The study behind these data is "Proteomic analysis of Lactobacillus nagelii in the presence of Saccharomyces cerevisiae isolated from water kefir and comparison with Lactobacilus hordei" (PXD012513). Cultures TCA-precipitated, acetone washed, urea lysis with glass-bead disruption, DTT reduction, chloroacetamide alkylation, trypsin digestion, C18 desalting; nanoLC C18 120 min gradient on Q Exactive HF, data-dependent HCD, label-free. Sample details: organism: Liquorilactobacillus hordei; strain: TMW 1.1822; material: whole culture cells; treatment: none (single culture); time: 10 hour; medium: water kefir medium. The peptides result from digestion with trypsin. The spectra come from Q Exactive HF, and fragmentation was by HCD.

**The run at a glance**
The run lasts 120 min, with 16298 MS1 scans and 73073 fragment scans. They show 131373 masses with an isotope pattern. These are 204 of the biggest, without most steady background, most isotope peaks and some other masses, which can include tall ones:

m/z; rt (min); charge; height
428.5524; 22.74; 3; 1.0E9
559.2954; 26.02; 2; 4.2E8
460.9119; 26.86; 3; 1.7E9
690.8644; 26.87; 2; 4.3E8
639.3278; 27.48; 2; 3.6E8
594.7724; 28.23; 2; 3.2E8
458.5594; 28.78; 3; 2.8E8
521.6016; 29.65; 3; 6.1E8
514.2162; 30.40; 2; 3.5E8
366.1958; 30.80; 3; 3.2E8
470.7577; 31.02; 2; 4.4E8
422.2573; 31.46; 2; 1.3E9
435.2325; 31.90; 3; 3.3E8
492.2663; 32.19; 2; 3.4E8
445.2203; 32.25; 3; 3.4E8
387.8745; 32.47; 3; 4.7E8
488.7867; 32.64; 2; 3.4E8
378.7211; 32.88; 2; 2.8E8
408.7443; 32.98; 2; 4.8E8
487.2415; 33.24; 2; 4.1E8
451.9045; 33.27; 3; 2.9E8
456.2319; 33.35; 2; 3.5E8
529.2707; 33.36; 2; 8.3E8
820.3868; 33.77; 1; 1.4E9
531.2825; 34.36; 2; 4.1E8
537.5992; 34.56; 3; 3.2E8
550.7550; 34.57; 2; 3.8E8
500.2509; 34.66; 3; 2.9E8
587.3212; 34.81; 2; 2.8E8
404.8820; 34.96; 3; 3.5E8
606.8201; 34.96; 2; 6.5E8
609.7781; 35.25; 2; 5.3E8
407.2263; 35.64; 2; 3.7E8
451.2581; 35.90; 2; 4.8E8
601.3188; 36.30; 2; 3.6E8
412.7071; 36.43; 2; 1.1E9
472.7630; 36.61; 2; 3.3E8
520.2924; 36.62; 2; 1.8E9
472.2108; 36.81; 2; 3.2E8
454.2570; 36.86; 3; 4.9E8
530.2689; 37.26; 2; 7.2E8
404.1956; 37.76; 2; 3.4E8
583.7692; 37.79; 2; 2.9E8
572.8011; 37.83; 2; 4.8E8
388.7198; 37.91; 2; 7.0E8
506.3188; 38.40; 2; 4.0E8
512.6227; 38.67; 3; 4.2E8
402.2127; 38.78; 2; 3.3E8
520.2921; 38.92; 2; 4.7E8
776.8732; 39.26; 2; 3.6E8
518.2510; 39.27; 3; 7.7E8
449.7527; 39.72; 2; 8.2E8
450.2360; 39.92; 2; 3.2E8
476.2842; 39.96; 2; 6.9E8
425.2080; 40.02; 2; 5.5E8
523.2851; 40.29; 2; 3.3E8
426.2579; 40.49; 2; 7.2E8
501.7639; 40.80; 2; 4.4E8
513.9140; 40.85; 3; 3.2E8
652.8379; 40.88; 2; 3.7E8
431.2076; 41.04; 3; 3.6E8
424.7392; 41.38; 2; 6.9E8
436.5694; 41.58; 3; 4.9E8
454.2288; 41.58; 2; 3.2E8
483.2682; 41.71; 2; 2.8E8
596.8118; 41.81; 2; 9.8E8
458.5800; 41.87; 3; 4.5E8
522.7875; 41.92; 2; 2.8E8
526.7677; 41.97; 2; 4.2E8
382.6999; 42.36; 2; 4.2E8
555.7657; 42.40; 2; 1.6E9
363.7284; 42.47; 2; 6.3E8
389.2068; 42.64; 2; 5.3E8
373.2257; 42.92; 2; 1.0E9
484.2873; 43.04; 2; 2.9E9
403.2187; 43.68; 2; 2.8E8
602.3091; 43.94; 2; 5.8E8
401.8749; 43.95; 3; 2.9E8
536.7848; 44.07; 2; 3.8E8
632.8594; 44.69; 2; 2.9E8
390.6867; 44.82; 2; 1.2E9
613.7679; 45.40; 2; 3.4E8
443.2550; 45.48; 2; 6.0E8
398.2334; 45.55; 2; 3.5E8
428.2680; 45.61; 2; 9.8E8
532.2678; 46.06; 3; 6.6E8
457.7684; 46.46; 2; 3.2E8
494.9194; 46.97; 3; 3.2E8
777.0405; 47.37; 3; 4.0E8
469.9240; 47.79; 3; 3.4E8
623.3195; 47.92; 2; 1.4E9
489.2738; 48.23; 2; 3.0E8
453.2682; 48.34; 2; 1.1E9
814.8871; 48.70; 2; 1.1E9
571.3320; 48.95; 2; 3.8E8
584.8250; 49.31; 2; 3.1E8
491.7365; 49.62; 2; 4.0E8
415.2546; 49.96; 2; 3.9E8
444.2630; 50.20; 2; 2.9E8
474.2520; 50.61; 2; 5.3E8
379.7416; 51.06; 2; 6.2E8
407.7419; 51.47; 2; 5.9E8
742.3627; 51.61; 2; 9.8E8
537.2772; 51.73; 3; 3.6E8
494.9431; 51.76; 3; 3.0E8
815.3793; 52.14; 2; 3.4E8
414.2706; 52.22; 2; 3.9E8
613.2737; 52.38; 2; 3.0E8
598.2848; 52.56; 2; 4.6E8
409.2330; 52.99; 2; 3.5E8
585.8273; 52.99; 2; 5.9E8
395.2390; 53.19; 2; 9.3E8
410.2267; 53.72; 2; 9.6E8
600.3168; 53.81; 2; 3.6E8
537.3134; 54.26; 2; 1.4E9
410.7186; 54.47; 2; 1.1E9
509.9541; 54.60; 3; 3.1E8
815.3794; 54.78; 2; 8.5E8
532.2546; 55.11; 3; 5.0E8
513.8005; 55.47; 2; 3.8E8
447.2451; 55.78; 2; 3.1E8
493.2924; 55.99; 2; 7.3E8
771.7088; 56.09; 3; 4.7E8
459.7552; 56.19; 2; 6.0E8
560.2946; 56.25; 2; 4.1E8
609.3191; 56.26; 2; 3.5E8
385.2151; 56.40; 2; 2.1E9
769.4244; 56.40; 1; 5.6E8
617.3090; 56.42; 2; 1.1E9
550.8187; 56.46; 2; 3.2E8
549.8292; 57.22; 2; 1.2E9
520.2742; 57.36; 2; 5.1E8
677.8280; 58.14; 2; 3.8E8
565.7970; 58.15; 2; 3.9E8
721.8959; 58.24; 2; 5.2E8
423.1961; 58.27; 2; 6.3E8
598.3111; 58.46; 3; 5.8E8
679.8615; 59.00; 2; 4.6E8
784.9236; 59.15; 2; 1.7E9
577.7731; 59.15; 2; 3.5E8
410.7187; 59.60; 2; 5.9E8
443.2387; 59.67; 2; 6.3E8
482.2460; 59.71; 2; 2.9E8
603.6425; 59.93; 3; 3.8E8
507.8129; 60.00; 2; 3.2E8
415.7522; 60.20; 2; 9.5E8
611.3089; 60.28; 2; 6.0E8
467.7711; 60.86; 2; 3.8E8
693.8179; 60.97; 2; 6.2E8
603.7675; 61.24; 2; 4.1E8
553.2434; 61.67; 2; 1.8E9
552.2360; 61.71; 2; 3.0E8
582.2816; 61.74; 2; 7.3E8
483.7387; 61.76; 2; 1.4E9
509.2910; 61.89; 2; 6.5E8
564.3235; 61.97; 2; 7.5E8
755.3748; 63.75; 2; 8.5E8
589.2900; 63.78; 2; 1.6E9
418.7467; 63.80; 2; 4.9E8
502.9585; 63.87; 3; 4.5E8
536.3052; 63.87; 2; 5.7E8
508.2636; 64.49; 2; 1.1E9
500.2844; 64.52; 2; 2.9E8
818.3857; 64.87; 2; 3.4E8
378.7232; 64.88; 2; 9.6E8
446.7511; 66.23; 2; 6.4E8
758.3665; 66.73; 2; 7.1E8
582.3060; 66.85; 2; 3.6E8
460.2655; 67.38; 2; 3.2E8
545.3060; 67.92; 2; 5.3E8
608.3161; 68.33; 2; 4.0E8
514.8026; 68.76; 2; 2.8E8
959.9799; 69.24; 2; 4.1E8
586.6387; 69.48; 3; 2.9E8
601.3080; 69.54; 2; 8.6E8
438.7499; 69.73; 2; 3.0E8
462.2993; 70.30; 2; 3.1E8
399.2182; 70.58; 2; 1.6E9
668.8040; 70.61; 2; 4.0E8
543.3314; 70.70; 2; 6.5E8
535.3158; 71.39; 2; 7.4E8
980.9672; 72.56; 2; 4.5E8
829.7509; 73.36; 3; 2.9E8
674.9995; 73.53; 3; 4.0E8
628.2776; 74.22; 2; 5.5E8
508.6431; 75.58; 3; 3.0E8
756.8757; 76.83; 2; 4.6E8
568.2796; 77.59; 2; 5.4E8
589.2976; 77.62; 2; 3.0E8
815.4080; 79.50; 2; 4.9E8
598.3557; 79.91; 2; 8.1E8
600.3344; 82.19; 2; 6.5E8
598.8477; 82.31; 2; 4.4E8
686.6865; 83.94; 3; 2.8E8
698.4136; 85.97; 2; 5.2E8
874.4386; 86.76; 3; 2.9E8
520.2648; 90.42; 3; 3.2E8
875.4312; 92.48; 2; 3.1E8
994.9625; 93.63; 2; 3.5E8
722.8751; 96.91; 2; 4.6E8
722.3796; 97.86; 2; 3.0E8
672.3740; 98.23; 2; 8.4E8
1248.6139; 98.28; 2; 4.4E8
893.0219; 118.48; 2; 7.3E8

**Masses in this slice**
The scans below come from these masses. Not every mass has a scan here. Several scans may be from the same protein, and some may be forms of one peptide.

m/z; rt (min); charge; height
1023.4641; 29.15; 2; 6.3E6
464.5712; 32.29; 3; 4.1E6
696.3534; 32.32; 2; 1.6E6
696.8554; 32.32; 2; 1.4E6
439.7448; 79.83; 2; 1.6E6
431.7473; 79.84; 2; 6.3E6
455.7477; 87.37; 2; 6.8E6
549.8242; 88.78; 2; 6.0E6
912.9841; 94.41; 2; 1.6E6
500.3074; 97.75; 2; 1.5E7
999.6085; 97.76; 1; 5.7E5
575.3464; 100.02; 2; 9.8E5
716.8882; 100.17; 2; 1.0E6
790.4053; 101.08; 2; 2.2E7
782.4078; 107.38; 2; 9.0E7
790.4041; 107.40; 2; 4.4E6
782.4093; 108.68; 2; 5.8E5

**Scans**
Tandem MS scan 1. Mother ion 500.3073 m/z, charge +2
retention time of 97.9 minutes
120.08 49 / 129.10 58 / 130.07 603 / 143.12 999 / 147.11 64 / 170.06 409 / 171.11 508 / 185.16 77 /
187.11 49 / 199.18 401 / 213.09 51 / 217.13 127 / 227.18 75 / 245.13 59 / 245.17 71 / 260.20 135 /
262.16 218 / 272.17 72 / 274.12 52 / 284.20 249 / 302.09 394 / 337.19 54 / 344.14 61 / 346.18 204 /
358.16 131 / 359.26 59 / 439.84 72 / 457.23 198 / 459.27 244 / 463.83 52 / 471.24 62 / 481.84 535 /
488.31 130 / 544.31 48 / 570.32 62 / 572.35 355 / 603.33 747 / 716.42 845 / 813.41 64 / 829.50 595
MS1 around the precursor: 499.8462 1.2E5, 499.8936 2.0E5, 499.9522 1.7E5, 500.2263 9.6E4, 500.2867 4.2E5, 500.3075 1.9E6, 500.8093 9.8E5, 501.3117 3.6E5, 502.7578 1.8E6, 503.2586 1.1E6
Marked peaks: 147.11: y1 +K, 260.20: y2 +L, 359.26: y3 +V, 488.31: y4 +E, 603.33: y5 +D, 716.42: y6 +I, 829.50: y7 +L, 171.11: b2 +GL, 284.20: b3 +L, 129.10: y1-H2O, 143.12: a2, 199.18: int LL-CO, 227.18: int LL, 344.14: int DEV, 358.16: int IDE, 457.23: int IDEV, 471.24: int LIDE
Best candidate: GLLIDEVLK (very strong)
Source protein: Purine-binding chemotaxis protein CheW (cheW1, A0A0A7RL91, Liquorilactobacillus hordei)

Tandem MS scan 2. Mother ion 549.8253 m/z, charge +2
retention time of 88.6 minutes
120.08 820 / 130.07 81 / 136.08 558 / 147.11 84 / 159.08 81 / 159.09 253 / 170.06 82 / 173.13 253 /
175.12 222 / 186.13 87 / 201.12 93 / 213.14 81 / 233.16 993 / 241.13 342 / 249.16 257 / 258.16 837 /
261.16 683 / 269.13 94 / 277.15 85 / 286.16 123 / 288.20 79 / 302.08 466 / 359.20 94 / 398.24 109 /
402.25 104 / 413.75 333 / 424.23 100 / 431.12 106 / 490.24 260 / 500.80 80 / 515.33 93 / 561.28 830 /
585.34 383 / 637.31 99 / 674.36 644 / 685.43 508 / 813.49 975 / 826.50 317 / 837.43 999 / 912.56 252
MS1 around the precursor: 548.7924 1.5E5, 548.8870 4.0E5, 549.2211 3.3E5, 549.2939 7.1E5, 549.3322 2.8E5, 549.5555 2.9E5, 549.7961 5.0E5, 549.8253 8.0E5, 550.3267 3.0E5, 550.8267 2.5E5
Marked peaks: 175.12: y1 +R, 288.20: y2 +L, 402.25: y3 +N, 515.33: y4 +I, 685.43: y6 +GL, 813.49: y7 +Q, 912.56: y8 +V, 286.16: b2 +WV, 258.16: a2, 159.09: immonium W
Best candidate: WVQGLINLR (very strong)
Source protein: Purine-binding chemotaxis protein CheW (cheW1, A0A0A7RL91, Liquorilactobacillus hordei)
Probably mixed in: LFYLAMSPR/2 at m/z 549.29, with 261.16: b2, 359.20: y3, 424.23: b3, 490.24: y4, 561.28: y5, 674.36: y6, 837.43: y7

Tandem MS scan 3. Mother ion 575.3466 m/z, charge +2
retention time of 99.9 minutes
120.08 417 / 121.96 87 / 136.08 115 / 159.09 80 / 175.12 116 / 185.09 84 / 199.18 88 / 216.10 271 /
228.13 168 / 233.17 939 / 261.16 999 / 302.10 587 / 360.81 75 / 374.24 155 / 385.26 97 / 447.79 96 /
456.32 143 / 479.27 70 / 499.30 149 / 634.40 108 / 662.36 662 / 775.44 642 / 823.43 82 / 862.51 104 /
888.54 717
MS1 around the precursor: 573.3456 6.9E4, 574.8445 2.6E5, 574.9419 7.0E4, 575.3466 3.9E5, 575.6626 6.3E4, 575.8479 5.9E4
Marked peaks: -
Best candidate: no confident match

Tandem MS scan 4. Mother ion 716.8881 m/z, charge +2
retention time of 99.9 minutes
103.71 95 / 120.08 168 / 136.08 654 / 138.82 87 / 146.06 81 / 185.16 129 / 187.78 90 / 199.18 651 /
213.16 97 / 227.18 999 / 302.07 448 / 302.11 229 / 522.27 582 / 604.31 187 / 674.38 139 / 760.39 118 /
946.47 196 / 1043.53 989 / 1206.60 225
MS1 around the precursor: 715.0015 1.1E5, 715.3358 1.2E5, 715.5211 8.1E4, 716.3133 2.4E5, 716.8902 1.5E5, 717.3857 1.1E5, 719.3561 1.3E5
Marked peaks: 760.39: y6, 946.47: y8 +SV, 1043.53: y9 +P, 522.27: y9^2, 1206.60: y10 +Y, 227.18: b2 +IL, 199.18: a2, 136.08: immonium Y
Best candidate: ILYPSVDDLLER (strong)
Source protein: DNA-directed RNA polymerase subunit omega (rpoZ, A0A3Q8CM67, Liquorilactobacillus hordei)

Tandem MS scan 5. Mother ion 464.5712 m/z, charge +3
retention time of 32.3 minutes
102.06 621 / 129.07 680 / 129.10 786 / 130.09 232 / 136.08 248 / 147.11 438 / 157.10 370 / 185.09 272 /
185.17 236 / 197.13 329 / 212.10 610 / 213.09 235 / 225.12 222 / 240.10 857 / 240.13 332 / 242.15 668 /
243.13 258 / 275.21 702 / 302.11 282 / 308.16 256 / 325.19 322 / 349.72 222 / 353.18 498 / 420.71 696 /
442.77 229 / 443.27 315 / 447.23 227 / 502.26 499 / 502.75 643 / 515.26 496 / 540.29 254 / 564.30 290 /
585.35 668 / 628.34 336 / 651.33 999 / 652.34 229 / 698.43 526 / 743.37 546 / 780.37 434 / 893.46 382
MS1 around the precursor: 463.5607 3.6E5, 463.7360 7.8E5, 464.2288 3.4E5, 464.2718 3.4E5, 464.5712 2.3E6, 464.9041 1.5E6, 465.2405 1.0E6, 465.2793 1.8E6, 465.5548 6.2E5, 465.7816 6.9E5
Marked peaks: 147.11: y1 +K, 275.21: y2 +K, 564.30: y5 +SSD, 651.33: y6 +S, 780.37: y7 +E, 893.46: y8 +L, 447.23: y8^2, 129.10: y1-H2O, 130.09: y1-NH3, 502.26: y9-H2O^2, 502.75: y9-NH3^2, 240.10: b2-H2O, 353.18: b3-H2O, 102.06: a1
Best candidate: EQIQLESSSDKK (very strong)
Source protein: Purine-binding chemotaxis protein CheW (cheW1, A0A0A7RL91, Liquorilactobacillus hordei)

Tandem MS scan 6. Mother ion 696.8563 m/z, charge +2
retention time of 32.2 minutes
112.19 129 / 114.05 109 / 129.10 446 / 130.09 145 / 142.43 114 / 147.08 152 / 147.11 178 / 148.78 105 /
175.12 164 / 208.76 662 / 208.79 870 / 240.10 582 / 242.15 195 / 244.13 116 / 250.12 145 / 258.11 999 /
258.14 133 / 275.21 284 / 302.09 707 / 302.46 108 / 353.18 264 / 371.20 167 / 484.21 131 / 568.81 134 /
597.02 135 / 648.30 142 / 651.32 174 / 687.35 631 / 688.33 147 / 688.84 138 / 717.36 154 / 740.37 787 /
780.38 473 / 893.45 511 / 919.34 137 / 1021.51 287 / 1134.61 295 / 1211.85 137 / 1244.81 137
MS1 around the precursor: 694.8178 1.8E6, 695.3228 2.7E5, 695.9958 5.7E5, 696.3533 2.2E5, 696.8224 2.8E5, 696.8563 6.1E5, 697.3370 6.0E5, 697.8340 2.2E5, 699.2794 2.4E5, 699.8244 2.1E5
Marked peaks: 147.11: y1 +K, 275.21: y2 +K, 651.32: y6, 780.38: y7 +E, 893.45: y8 +L, 1021.51: y9 +Q, 1134.61: y10 +I, 258.11: b2 +EQ, 371.20: b3 +I, 129.10: y1-H2O, 130.09: y1-NH3, 240.10: b2-H2O, 353.18: b3-H2O, 687.35: precursor-H2O^2, 242.15: int QI, 244.13: int DK
Best candidate: EQIQLESSSDKK selected as M+1 (very strong)
Source protein: Purine-binding chemotaxis protein CheW (cheW1, A0A0A7RL91, Liquorilactobacillus hordei)

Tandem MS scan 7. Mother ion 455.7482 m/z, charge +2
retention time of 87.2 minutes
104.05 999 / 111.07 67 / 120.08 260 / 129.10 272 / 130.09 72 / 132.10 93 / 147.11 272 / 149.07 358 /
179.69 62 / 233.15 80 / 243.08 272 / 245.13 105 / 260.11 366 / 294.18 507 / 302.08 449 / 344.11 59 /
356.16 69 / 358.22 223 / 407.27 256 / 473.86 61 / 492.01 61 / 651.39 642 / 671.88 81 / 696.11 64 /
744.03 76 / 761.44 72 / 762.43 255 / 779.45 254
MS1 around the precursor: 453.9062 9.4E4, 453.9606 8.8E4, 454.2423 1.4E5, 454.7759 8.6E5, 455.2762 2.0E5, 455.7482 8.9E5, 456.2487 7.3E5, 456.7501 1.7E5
Marked peaks: 147.11: y1 +K, 294.18: y2 +F, 407.27: y3 +L, 651.39: y5 +MI, 779.45: y6 +Q, 260.11: b2 +MQ, 129.10: y1-H2O, 130.09: y1-NH3, 762.43: y6-NH3, 243.08: b2-NH3, 245.13: int MI, 358.22: int MIL, 104.05: immonium M, 120.08: immonium F
Best candidate: MQMILFK (very strong)
Source protein: Purine-binding chemotaxis protein CheW (cheW1, A0A0A7RL91, Liquorilactobacillus hordei)

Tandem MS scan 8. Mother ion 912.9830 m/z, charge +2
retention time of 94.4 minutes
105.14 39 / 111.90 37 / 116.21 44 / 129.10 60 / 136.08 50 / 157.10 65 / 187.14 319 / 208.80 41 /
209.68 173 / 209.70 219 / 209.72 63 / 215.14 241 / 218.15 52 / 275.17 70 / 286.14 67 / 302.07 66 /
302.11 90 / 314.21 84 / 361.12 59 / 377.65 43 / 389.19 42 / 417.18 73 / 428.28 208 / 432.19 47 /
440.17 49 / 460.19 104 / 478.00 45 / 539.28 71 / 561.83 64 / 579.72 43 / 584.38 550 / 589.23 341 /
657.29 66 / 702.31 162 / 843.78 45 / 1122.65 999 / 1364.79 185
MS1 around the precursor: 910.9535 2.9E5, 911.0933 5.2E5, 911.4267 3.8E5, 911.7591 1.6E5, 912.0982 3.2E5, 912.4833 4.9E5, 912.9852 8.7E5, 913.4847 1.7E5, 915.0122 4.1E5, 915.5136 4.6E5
Marked peaks: -
Best candidate: unassigned
A peptide near this m/z would explain some peaks: GDMGVEIPVENVPLVQK/2 at m/z 912.48, with 275.17: y2, 361.12: b4, 460.19: b5, 584.38: y5, 589.23: b6, 702.31: b7, 1122.65: y10

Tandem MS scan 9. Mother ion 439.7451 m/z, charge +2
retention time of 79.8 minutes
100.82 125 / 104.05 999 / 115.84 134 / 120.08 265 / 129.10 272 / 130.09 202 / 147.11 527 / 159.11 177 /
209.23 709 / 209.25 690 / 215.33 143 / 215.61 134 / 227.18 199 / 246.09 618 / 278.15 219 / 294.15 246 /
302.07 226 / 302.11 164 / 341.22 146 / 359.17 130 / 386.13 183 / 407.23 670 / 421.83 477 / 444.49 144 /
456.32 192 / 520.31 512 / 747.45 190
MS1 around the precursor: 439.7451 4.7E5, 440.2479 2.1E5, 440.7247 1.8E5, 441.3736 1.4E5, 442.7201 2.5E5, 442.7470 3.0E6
Marked peaks: 147.11: y1 +K, 294.15: y2 +M[Oxidation], 407.23: y3 +I, 520.31: y4 +L, 747.45: y6 +NI, 246.09: b2 +MN, 359.17: b3 +I, 129.10: y1-H2O, 130.09: y1-NH3, 227.18: int IL, 341.22: int NIL, 104.05: immonium M
Best candidate: MNILIM[Oxidation]K (very strong)
Source protein: Purine-binding chemotaxis protein CheW (cheW1, A0A0A7RL91, Liquorilactobacillus hordei)

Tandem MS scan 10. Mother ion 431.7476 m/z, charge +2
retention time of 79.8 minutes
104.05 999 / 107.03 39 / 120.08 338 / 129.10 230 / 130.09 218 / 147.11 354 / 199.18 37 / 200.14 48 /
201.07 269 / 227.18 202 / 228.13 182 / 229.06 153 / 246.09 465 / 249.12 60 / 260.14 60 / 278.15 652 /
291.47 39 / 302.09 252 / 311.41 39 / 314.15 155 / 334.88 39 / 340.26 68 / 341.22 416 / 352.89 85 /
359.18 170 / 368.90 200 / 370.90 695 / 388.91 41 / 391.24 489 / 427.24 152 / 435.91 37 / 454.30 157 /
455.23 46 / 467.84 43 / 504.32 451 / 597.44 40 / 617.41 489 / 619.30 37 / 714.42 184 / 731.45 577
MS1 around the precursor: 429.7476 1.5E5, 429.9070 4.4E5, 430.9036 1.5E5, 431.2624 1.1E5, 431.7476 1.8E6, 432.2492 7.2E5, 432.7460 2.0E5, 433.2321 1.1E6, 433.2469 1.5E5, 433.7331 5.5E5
Relative to scan 9, this peptide measures about 16.00 Da lighter. Shared peaks include that scan's b2, b3 and y1. Moved by the same mass: scan 9's y2 to 278.15, y3 to 391.24, y4 to 504.32, y6 to 731.45.
Marked peaks: 147.11: y1 +K, 278.15: y2 +M, 391.24: y3 +I, 504.32: y4 +L, 617.41: y5 +I, 731.45: y6 +N, 246.09: b2 +MN, 359.18: b3 +I, 129.10: y1-H2O, 130.09: y1-NH3, 260.14: y2-H2O, 714.42: y6-NH3, 229.06: b2-NH3, 455.23: b4-NH3, 199.18: int IL-CO, 200.14: int NI-CO, 227.18: int IL, 228.13: int NI, 340.26: int ILI, 341.22: int NIL, 454.30: int NILI, 104.05: immonium M
Best candidate: MNILIMK (very strong)
Source protein: Purine-binding chemotaxis protein CheW (cheW1, A0A0A7RL91, Liquorilactobacillus hordei)

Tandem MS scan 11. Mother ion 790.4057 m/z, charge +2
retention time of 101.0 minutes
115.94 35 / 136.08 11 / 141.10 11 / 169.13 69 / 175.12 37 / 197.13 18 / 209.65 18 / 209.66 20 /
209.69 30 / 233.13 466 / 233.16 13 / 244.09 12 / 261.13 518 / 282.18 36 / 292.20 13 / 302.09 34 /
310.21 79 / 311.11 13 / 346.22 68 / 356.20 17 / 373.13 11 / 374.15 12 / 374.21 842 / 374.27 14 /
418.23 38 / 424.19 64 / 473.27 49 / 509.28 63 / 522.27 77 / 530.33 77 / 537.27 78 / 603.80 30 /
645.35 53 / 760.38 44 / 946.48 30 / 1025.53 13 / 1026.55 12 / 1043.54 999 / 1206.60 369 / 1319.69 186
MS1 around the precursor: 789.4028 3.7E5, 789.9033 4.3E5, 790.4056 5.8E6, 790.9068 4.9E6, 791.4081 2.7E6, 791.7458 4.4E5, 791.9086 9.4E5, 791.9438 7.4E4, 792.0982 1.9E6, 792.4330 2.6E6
Against scan 4, the neutral mass is about 147.04 Da heavier. Recurring here: scan 4's y6, y8, y9, y9^2 and y10. Shifted by that mass: scan 4's b2 to 374.21 (b3 here).
Marked peaks: 175.12: y1 +R, 530.33: y4 +LLE, 645.35: y5 +D, 760.38: y6 +D, 946.48: y8 +SV, 1043.54: y9 +P, 522.27: y9^2, 1206.60: y10 +Y, 603.80: y10^2, 1319.69: y11 +L, 261.13: b2 +M[Oxidation]I, 374.21: b3 +L, 537.27: b4 +Y, 1025.53: y9-H2O, 197.13: b2-CH4SO, 310.21: b3-CH4SO, 356.20: b3-H2O, 473.27: b4-CH4SO, 233.13: a2, 346.22: a3, 509.28: a4, 136.08: immonium Y
Best candidate: M[Oxidation]ILYPSVDDLLER (very strong)
Source protein: DNA-directed RNA polymerase subunit omega (rpoZ, A0A3Q8CM67, Liquorilactobacillus hordei)

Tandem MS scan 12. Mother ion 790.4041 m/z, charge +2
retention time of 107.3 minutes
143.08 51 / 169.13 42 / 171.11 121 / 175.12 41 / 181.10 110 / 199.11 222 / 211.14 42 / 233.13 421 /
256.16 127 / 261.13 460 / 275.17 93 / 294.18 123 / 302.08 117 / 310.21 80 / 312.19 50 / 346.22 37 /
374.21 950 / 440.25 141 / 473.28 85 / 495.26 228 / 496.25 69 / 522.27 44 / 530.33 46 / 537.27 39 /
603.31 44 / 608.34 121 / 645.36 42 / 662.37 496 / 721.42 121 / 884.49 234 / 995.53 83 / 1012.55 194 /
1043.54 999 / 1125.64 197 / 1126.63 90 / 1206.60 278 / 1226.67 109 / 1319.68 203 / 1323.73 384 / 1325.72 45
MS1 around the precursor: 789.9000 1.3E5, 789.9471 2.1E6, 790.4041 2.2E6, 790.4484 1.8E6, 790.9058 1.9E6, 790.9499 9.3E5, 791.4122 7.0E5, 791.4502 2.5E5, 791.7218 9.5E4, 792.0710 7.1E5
The same precursor as scan 11, but 6 min later. Shared peaks include scan 11's b4, y1, y4, y5, y9, y9^2, y10 and y11.
Marked peaks: 175.12: y1 +R, 530.33: y4 +LLE, 645.36: y5 +D, 1043.54: y9, 522.27: y9^2, 1206.60: y10 +Y, 1319.68: y11 +L, 261.13: b2 +M[Oxidation]I, 374.21: b3 +L, 537.27: b4 +Y, 310.21: b3-CH4SO, 473.28: b4-CH4SO, 233.13: a2, 346.22: a3
Best candidate: M[Oxidation]ILYPSVDDLLER (very strong)
Source protein: DNA-directed RNA polymerase subunit omega (rpoZ, A0A3Q8CM67, Liquorilactobacillus hordei)

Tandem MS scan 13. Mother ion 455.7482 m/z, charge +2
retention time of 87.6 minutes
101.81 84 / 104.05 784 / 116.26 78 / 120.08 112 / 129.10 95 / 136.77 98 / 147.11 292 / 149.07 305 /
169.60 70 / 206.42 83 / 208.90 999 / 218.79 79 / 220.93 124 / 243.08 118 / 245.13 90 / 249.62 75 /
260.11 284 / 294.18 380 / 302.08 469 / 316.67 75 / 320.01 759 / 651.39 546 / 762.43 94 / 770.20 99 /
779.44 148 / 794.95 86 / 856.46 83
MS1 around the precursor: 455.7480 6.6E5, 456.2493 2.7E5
The same precursor as scan 7 and at about the same time. Recurring here: scan 7's b2, y1, y2, y5 and y6.
Marked peaks: 147.11: y1 +K, 294.18: y2 +F, 651.39: y5 +MIL, 779.44: y6 +Q, 260.11: b2 +MQ, 129.10: y1-H2O, 762.43: y6-NH3, 243.08: b2-NH3, 245.13: int MI, 104.05: immonium M, 120.08: immonium F
Best candidate: MQMILFK (very strong)
Source protein: Purine-binding chemotaxis protein CheW (cheW1, A0A0A7RL91, Liquorilactobacillus hordei)

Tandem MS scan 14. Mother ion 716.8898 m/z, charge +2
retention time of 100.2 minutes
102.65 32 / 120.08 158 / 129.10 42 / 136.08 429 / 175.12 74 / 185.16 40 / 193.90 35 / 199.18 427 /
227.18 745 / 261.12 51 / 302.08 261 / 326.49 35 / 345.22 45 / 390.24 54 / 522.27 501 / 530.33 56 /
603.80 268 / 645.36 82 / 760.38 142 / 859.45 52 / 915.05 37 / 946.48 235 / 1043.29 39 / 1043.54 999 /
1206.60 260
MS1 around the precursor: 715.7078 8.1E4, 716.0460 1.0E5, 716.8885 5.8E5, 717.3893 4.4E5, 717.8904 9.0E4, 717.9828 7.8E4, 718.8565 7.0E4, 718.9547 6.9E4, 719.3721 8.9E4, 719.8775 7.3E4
Same precursor as scan 4 and at about the same time. Shared peaks include that scan's b2, y6, y8, y9, y9^2 and y10.
Marked peaks: 175.12: y1 +R, 530.33: y4 +LLE, 645.36: y5 +D, 760.38: y6 +D, 859.45: y7 +V, 946.48: y8 +S, 1043.54: y9 +P, 522.27: y9^2, 1206.60: y10 +Y, 603.80: y10^2, 227.18: b2 +IL, 390.24: b3 +Y, 199.18: a2, 261.12: int YP, 136.08: immonium Y
Best candidate: ILYPSVDDLLER (very strong)
Source protein: DNA-directed RNA polymerase subunit omega (rpoZ, A0A3Q8CM67, Liquorilactobacillus hordei)

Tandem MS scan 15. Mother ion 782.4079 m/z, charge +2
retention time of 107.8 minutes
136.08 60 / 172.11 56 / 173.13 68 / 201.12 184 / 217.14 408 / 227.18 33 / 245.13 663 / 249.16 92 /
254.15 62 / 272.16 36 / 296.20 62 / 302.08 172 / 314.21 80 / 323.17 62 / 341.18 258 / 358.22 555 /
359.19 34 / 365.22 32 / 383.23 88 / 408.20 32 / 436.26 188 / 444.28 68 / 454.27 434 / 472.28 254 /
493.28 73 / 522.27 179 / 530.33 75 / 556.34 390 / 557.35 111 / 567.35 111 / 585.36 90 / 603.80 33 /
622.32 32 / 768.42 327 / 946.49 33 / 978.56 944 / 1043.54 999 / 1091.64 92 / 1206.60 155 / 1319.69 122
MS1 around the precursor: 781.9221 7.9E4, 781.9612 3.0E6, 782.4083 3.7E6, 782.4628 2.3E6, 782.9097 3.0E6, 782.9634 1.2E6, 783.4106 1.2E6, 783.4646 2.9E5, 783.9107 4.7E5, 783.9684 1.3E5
Relative to scan 12, the neutral mass is about 15.99 Da lighter. Recurring here: scan 12's y4, y9, y9^2, y10 and y11. Moved by the same mass: scan 12's b2 to 245.13, b3 to 358.22.
Marked peaks: 530.33: y4, 946.49: y8, 1043.54: y9 +P, 522.27: y9^2, 1206.60: y10 +Y, 603.80: y10^2, 1319.69: y11 +L, 245.13: b2 +MI, 358.22: b3 +L, 217.14: a2, 227.18: int IL, 136.08: immonium Y
Best candidate: MILYPSVDDLLER (strong)
Source protein: DNA-directed RNA polymerase subunit omega (rpoZ, A0A3Q8CM67, Liquorilactobacillus hordei)

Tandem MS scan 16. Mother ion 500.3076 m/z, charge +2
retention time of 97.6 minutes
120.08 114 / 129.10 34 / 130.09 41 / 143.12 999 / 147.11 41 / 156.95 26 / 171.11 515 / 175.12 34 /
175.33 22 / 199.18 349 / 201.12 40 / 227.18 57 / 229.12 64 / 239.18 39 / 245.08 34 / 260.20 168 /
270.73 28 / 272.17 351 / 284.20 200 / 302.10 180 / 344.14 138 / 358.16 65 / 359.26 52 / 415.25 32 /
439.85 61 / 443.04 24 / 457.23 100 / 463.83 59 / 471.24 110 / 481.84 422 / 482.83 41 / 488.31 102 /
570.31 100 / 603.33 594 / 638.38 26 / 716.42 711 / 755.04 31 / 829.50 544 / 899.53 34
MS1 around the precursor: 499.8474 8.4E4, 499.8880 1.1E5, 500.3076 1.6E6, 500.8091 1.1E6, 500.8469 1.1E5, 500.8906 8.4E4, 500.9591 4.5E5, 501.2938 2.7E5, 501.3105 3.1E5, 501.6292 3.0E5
The same precursor as scan 1 and at about the same time. Shared peaks include scan 1's b3, y1, y2, y3, y4, y5, y6 and y7.
Marked peaks: 147.11: y1 +K, 260.20: y2 +L, 359.26: y3 +V, 488.31: y4 +E, 603.33: y5 +D, 716.42: y6 +I, 829.50: y7 +L, 415.25: y7^2, 171.11: b2 +GL, 284.20: b3 +L, 129.10: y1-H2O, 130.09: y1-NH3, 143.12: a2, 199.18: int LL-CO, 201.12: int ID-CO, 227.18: int LL, 229.12: int ID, 245.08: int DE, 344.14: int DEV, 358.16: int IDE, 457.23: int IDEV, 471.24: int LIDE
Best candidate: GLLIDEVLK (very strong)
Source protein: Purine-binding chemotaxis protein CheW (cheW1, A0A0A7RL91, Liquorilactobacillus hordei)

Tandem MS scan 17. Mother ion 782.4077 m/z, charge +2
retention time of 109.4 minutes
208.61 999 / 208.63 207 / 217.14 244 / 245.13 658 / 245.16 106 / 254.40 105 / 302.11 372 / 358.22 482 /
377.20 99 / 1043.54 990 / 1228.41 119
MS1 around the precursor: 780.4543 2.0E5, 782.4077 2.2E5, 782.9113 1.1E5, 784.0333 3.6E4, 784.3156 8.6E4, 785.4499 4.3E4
Same precursor as scan 15, but 2 min later. The peaks in common include scan 15's b2, b3 and y9.
Marked peaks: 1043.54: y9, 245.13: b2 +MI, 358.22: b3 +L, 217.14: a2
Best candidate: MILYPSVDDLLER (strong)
Source protein: DNA-directed RNA polymerase subunit omega (rpoZ, A0A3Q8CM67, Liquorilactobacillus hordei)

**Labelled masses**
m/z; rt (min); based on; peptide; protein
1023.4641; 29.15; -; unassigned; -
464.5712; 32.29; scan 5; EQIQLESSSDKK; cheW1
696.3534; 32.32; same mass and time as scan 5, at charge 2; EQIQLESSSDKK; cheW1
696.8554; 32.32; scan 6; EQIQLESSSDKK selected as M+1; cheW1
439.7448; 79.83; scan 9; MNILIM[Oxidation]K; cheW1
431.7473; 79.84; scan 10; MNILIMK; cheW1
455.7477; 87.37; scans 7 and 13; MQMILFK; cheW1
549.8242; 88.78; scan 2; WVQGLINLR; cheW1
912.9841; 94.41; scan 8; unassigned; -
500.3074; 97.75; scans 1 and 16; GLLIDEVLK; cheW1
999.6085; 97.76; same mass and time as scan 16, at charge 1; GLLIDEVLK; cheW1
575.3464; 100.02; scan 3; unassigned; -
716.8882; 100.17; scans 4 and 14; ILYPSVDDLLER; rpoZ
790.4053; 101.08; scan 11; M[Oxidation]ILYPSVDDLLER; rpoZ
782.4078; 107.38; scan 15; MILYPSVDDLLER; rpoZ
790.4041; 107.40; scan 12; M[Oxidation]ILYPSVDDLLER; rpoZ
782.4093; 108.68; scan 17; MILYPSVDDLLER; rpoZ

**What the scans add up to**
- Scans 1, 2, 5, 6, 7, 9, 10, 13 and 16: 5 peptides of Purine-binding chemotaxis protein CheW (cheW1, A0A0A7RL91, Liquorilactobacillus hordei). These scans cover residues 1-7, 38-46, 68-74, 81-89 and 96-107 of its 130 residues.
- Scans 4, 11, 12, 14, 15 and 17: 2 peptides of DNA-directed RNA polymerase subunit omega (rpoZ, A0A3Q8CM67, Liquorilactobacillus hordei). These scans cover residues 1-13 of its 70 residues.